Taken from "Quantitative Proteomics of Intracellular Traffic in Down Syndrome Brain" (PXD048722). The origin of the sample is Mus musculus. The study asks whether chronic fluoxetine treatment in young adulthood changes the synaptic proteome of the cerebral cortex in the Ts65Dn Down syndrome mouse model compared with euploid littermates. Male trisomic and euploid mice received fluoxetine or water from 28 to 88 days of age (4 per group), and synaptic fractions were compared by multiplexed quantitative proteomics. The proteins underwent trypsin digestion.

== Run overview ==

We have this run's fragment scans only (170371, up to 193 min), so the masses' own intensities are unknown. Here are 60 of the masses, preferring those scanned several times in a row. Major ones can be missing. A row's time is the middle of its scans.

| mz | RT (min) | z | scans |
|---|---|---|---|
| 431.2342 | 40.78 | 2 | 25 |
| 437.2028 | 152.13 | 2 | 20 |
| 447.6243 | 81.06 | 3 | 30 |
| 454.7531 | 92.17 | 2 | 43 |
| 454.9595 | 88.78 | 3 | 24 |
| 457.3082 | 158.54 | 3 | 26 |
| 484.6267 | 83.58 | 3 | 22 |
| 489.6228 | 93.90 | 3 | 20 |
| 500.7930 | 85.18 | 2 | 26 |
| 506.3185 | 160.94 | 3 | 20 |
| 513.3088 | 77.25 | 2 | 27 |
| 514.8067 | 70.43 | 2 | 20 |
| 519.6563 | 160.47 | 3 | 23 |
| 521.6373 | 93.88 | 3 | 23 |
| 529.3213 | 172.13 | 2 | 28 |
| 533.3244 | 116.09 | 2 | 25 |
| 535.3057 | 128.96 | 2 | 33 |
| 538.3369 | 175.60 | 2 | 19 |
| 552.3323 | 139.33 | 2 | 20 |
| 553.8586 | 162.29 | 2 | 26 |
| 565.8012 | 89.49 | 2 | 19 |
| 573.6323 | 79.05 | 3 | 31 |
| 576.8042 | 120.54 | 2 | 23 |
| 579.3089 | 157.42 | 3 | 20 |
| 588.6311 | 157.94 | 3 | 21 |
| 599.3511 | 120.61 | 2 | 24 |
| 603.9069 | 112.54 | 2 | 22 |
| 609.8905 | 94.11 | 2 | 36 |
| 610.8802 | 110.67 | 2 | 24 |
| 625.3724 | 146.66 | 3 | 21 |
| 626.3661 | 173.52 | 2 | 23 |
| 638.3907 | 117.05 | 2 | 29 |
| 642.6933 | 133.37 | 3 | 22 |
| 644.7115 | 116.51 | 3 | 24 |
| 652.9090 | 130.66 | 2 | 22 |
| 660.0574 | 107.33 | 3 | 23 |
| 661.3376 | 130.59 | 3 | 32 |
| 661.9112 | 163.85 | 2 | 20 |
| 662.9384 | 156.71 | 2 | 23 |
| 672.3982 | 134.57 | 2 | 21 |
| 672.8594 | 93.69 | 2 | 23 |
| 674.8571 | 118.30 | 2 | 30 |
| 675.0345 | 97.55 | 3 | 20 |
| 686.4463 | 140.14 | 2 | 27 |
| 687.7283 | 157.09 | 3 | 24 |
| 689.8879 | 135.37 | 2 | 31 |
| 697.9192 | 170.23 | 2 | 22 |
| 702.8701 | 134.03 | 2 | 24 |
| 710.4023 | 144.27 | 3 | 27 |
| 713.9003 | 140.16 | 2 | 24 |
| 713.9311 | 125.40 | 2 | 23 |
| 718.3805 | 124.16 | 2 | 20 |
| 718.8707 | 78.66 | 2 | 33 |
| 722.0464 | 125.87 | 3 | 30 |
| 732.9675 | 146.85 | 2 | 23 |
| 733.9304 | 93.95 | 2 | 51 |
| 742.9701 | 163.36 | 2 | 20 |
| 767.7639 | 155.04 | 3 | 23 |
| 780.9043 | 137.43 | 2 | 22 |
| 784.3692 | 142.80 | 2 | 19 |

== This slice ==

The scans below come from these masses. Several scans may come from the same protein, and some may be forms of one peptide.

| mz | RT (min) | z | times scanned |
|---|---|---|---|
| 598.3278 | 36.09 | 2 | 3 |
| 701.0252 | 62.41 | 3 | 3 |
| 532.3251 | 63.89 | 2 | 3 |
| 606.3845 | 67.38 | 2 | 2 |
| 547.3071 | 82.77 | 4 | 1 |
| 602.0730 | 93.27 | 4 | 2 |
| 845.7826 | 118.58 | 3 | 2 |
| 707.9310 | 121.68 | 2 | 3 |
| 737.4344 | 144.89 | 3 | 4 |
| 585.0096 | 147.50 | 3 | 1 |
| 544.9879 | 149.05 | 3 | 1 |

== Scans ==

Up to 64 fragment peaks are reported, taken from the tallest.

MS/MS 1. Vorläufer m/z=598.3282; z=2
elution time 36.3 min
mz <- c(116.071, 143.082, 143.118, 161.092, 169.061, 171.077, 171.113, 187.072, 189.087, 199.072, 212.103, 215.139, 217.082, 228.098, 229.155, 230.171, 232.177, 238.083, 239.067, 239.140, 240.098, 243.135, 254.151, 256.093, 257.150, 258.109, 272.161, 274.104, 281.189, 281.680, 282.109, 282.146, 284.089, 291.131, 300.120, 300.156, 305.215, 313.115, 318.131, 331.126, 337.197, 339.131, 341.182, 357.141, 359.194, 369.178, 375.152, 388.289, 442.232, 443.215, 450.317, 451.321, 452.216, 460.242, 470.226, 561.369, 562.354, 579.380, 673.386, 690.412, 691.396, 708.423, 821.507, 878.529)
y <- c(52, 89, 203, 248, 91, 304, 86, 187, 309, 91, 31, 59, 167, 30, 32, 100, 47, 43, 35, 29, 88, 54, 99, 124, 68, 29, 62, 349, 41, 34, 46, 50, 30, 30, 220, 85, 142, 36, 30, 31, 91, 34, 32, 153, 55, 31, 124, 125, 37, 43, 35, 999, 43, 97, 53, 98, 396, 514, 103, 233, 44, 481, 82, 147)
Assignment: TSEGLEQK(+304.21)
Reliability: 0.99
Explained peaks:
143.12 int(GL-CO)
161.09 a2
169.06 int(EG-H2O)
171.08 b2-H2O
171.11 int(GL)
187.07 int(EG)
189.09 b2
199.07 int(SE-H2O)
215.14 int(LE-CO)
217.08 int(SE)
240.10 int(EQ-H2O)
243.14 int(LE)
256.09 int(SEG-H2O)
258.11 int(EQ)
274.10 int(SEG)
282.15 int(EGL-H2O)
300.12 b3-H2O
300.16 int(EGL)
305.22 cleaved tag
318.13 b3
357.14 b4-H2O
375.15 b4
451.32 y1
470.23 b5-H2O
561.37 y2-H2O
562.35 y2-NH3
579.38 y2
690.41 y3-H2O
691.40 y3-NH3
708.42 y3
821.51 y4
878.53 y5

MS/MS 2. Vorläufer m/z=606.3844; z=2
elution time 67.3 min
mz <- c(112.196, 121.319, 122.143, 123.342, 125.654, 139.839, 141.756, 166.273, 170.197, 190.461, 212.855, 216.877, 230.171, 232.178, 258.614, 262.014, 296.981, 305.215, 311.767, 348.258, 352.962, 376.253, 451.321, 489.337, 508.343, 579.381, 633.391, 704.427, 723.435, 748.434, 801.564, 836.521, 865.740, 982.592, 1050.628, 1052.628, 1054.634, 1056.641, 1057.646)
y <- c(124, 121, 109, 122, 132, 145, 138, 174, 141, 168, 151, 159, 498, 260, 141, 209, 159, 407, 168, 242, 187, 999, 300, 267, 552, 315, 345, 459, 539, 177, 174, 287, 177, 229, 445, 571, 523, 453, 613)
Assignment: (+304.21)-ALGSAGK(+304.21)
Reliability: 0.70
Explained peaks:
305.22 cleaved tag
348.26 a1
376.25 b1
451.32 y1
489.34 b2
508.34 y2
579.38 y3
633.39 b4
704.43 b5
723.44 y5
836.52 y6

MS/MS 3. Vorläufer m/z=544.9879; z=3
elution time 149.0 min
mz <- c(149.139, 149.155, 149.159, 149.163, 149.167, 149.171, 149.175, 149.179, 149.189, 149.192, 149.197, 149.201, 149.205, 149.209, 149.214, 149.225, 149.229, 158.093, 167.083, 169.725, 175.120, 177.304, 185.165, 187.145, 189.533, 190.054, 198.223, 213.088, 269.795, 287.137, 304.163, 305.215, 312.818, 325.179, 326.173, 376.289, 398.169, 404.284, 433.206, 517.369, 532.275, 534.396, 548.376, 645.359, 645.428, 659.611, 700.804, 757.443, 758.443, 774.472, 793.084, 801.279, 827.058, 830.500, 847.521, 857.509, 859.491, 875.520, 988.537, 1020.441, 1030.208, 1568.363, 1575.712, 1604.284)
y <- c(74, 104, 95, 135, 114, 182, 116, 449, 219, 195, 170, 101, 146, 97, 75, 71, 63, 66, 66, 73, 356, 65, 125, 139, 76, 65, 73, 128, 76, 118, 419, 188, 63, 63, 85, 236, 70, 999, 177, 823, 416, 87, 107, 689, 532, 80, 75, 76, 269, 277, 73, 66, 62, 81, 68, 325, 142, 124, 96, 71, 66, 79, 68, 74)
Assignment: (+304.21)-VLQETILVEER
Reliability: 0.99
Explained peaks:
158.09 y1-NH3
175.12 y1
287.14 y2-NH3
304.16 y2
305.22 cleaved tag
376.29 a1
404.28 b1
433.21 y3
517.37 b2
532.28 y4
645.36 y5
645.43 b3
757.44 b4-NH3
758.44 y6
774.47 b4
847.52 a5
857.51 b5-H2O
859.49 y7
875.52 b5
988.54 y8

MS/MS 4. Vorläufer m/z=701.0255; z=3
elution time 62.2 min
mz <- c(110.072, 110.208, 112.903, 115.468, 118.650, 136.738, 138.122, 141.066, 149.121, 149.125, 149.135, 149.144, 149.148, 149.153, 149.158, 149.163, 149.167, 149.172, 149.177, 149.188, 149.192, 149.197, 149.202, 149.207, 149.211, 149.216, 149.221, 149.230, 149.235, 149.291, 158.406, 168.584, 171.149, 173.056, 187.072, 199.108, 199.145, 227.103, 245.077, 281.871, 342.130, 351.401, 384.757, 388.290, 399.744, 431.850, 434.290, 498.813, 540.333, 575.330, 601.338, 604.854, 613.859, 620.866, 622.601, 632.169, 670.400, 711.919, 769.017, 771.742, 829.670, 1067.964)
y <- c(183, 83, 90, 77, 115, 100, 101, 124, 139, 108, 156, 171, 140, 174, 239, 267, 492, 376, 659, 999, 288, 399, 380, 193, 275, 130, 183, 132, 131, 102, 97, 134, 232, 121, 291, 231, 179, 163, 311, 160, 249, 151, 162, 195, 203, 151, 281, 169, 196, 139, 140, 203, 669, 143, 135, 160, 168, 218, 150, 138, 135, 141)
Assignment: VVVHK(+304.21)ETEITPEDGED
Reliability: 0.60
Explained peaks:
110.07 imm(H)
171.15 a2
199.15 b2
245.08 y2-H2O
342.13 int(PED)
434.29 b5++
498.81 b6++
540.33 b7-H2O++
604.85 b8-H2O++
613.86 b8++
670.40 b9++
711.92 b10-H2O++

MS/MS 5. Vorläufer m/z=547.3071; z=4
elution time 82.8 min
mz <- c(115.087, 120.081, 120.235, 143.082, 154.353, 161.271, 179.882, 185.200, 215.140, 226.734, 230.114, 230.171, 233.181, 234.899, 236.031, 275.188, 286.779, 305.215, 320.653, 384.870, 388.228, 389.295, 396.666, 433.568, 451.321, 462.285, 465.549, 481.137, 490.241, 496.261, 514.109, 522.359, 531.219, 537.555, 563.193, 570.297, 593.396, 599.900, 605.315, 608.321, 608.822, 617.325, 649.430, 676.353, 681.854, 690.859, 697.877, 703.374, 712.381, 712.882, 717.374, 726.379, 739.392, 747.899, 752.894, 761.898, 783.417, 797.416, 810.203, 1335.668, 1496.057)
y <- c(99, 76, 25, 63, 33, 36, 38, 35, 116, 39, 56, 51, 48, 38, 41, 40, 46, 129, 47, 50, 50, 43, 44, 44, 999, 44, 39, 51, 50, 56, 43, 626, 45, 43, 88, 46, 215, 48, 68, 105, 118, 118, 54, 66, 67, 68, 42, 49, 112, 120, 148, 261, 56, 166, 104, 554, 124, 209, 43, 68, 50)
Assignment: EIGDK(+304.21)DRDFAAAAAK(+304.21)
Reliability: 0.99
Explained peaks:
115.09 int(AA-CO)
120.08 imm(F)
143.08 int(AA)
215.14 a2
305.22 cleaved tag
451.32 y1
490.24 int(RDFA)
522.36 y2
593.40 y3
608.32 b8-H2O++
608.82 b8-H2O++ isotope
617.33 b8++
681.85 b9-H2O++
690.86 b9++
717.37 b10-H2O++
726.38 b10++
752.89 b11-H2O++
761.90 b11++
797.42 b12++

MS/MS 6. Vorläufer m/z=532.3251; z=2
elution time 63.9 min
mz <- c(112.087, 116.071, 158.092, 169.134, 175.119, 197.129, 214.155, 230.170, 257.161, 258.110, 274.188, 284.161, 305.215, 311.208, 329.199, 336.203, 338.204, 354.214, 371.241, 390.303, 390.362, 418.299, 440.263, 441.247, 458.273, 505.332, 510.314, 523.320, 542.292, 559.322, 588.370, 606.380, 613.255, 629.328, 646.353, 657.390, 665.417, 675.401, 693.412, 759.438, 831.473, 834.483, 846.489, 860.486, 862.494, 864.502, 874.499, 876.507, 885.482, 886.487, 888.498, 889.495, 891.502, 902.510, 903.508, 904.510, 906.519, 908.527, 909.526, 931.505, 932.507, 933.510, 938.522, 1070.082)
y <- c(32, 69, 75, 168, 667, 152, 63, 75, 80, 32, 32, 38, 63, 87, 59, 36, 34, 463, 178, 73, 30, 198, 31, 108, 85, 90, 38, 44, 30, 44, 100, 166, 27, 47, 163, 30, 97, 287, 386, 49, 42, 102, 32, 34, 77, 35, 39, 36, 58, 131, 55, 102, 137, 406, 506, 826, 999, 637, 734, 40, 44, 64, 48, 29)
Assignment: (+304.21)-LSTSPVR
Reliability: 0.99
Explained peaks:
112.09 imm(R-NH3)
158.09 y1-NH3
175.12 y1
257.16 y2-NH3
274.19 y2
284.16 int(SPV)
305.22 cleaved tag
354.21 y3-NH3
371.24 y3
390.30 a1
418.30 b1
440.26 y4-H2O
441.25 y4-NH3
458.27 y4
505.33 b2
523.32 precursor-H2O++
542.29 y5-NH3
559.32 y5
588.37 b3-H2O
606.38 b3
629.33 y6-NH3
646.35 y6
665.42 a4
675.40 b4-H2O
693.41 b4

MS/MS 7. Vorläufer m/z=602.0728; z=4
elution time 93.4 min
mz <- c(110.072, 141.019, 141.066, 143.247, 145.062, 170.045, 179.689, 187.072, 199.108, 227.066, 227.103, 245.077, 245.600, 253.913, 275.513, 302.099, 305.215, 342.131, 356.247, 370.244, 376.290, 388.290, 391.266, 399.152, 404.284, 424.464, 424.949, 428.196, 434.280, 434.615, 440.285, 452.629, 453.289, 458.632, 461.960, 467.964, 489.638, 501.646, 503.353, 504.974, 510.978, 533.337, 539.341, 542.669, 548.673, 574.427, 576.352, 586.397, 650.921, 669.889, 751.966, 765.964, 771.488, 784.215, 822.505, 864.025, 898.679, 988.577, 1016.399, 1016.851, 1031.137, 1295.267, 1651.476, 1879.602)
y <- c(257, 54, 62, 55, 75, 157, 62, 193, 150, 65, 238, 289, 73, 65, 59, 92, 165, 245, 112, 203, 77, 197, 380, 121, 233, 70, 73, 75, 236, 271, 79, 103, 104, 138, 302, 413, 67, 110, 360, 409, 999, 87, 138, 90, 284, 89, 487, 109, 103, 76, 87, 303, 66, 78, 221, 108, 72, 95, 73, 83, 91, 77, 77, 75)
Assignment: (+304.21)-VVVHK(+304.21)ETEITPEDGED
Reliability: 0.99
Explained peaks:
110.07 imm(H)
187.07 int(GE)
199.11 int(TP)
227.10 int(PE)
245.08 y2-H2O
302.10 y3-H2O
305.22 cleaved tag
342.13 int(PED)
370.24 b4++
376.29 a1
391.27 b5+++
399.15 int(PEDG)
404.28 b1
434.28 b6+++
434.62 b6+++ isotope
467.96 b7+++
503.35 b2
510.98 b8+++
548.67 b9+++
574.43 a3
586.40 b5++
650.92 b6++
765.96 b8++
822.51 b9++
864.03 b10-H2O++

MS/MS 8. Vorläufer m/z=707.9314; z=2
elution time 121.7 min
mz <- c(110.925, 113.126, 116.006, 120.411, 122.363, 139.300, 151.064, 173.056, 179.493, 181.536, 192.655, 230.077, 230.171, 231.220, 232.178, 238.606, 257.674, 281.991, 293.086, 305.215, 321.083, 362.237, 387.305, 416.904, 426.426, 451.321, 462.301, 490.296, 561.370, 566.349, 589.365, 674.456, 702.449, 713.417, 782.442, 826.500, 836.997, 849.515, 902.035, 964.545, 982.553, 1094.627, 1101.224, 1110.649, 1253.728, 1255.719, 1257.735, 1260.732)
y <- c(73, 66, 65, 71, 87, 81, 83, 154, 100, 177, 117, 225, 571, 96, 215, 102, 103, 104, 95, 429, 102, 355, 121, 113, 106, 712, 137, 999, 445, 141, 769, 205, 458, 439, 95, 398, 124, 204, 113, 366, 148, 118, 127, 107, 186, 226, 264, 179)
Assignment: (+304.21)-GQVLFDK(+304.21)
Reliability: 0.99
Explained peaks:
305.22 cleaved tag
362.24 b1
451.32 y1
462.30 a2
490.30 b2
561.37 a3
566.35 y2
589.37 b3
674.46 a4
702.45 b4
713.42 y3
826.50 y4
849.52 b5
964.55 b6

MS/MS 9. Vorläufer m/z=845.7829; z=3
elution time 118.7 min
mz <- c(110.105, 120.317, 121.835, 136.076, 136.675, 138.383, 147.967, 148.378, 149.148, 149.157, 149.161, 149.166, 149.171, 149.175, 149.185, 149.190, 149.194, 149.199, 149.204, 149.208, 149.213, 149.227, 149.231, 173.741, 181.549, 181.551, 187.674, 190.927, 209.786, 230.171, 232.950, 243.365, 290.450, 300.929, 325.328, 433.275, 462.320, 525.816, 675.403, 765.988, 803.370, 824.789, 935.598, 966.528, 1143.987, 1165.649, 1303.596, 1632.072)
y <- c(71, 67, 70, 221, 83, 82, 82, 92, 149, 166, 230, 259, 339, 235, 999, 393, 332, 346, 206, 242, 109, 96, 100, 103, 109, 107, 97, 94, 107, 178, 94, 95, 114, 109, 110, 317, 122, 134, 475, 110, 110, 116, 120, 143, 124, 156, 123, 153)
Assignment: (+304.21)-QLEYQQFEDDK(+304.21)LSQR
Reliability: 0.90
Explained peaks:
136.08 imm(Y)
433.28 b1
525.82 y6++
675.40 b3
935.60 y5
966.53 b5
1165.65 y7

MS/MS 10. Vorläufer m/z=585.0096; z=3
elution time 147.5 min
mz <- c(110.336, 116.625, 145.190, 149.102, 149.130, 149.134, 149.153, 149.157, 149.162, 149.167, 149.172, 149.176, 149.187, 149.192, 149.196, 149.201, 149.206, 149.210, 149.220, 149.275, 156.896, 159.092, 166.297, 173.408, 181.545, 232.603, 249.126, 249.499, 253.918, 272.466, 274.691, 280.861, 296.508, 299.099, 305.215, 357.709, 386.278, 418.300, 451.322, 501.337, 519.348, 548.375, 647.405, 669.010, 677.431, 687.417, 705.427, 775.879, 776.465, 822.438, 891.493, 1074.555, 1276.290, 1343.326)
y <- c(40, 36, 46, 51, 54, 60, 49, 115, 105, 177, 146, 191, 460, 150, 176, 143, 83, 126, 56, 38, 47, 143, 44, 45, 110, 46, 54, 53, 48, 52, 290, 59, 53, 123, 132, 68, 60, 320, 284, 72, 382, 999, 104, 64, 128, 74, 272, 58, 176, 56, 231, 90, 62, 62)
Assignment: (+304.21)-ITWADNSLPK(+304.21)
Reliability: 0.99
Explained peaks:
159.09 imm(W)
274.69 y2++
305.22 cleaved tag
418.30 b1
451.32 y1
501.34 b2-H2O
519.35 b2
548.38 y2
677.43 a3
687.42 b3-H2O
705.43 b3
776.47 b4
891.49 b5
1074.56 b7-H2O

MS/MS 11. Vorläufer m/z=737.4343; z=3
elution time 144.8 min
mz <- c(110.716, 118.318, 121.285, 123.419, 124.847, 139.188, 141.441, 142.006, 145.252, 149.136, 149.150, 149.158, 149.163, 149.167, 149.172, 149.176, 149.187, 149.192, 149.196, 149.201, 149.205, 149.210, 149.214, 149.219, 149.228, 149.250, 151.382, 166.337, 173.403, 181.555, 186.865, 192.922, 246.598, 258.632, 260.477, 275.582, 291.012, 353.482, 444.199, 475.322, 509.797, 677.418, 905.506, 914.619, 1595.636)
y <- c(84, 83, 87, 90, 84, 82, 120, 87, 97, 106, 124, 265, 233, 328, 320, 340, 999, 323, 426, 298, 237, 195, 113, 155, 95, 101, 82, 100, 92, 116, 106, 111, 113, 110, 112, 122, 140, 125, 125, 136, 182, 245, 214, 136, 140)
Assignment: (+304.21)-GISQTNLITTVTPEK(+304.21)
Reliability: 0.60
Explained peaks:
475.32 b2
677.42 y3
905.51 b6

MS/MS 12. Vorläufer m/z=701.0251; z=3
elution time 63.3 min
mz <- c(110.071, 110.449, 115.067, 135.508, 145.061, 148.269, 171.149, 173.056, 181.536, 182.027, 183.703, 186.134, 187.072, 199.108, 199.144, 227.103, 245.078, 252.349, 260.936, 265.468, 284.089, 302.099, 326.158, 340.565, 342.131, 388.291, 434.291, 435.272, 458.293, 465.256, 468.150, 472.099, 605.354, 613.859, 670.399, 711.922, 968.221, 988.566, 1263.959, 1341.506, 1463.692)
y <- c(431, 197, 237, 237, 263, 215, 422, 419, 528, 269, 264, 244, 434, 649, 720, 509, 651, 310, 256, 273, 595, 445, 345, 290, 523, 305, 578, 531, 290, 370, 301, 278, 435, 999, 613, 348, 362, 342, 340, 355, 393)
Against scan 7, this peptide measures about 304.21 Da lighter. Moved by the same mass, divided by the ion's charge: that scan's b2 to 199.14, b5++ to 434.29, b8++ to 613.86, b9++ to 670.40.
Assignment: VVVHK(+304.21)ETEITPEDGED
Reliability: 0.80
Explained peaks:
110.07 imm(H)
171.15 a2
199.14 b2
245.08 y2-H2O
302.10 y3-H2O
342.13 int(PED)
434.29 b5++
435.27 b4
613.86 b8++
670.40 b9++
711.92 b10-H2O++

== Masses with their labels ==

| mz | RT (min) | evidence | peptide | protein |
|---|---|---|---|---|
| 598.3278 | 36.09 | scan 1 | TSEGLEQK(+304.21) | Epb41l3 |
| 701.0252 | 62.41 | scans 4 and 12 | VVVHK(+304.21)ETEITPEDGED (uncertain) | Epb41l3, if the peptide is right |
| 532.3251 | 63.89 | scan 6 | (+304.21)-LSTSPVR | Epb41l3 |
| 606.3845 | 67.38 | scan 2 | (+304.21)-ALGSAGK(+304.21) (uncertain) | Neo1, if the peptide is right |
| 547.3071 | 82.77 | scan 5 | EIGDK(+304.21)DRDFAAAAAK(+304.21) | Epb41l3 |
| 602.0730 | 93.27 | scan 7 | (+304.21)-VVVHK(+304.21)ETEITPEDGED | Epb41l3 |
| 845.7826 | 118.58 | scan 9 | (+304.21)-QLEYQQFEDDK(+304.21)LSQR | Epb41l3 |
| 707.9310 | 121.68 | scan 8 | (+304.21)-GQVLFDK(+304.21) | Epb41l3 |
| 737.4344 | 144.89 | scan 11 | (+304.21)-GISQTNLITTVTPEK(+304.21) (uncertain) | Epb41l3, if the peptide is right |
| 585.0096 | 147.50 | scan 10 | (+304.21)-ITWADNSLPK(+304.21) | Neo1 |
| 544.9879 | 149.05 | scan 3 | (+304.21)-VLQETILVEER | Epb41l3 |

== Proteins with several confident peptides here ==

- Scans 1, 3, 5, 6, 7, 8 and 9: 7 peptides of Band 4.1-like protein 3 (Epb41l3, Q9WV92). These scans cover residues 69-98, 140-146, 598-604, 690-700, 778-785 and 914-929 of its 929 residues. Scans 4, 11 and 12 may belong here too.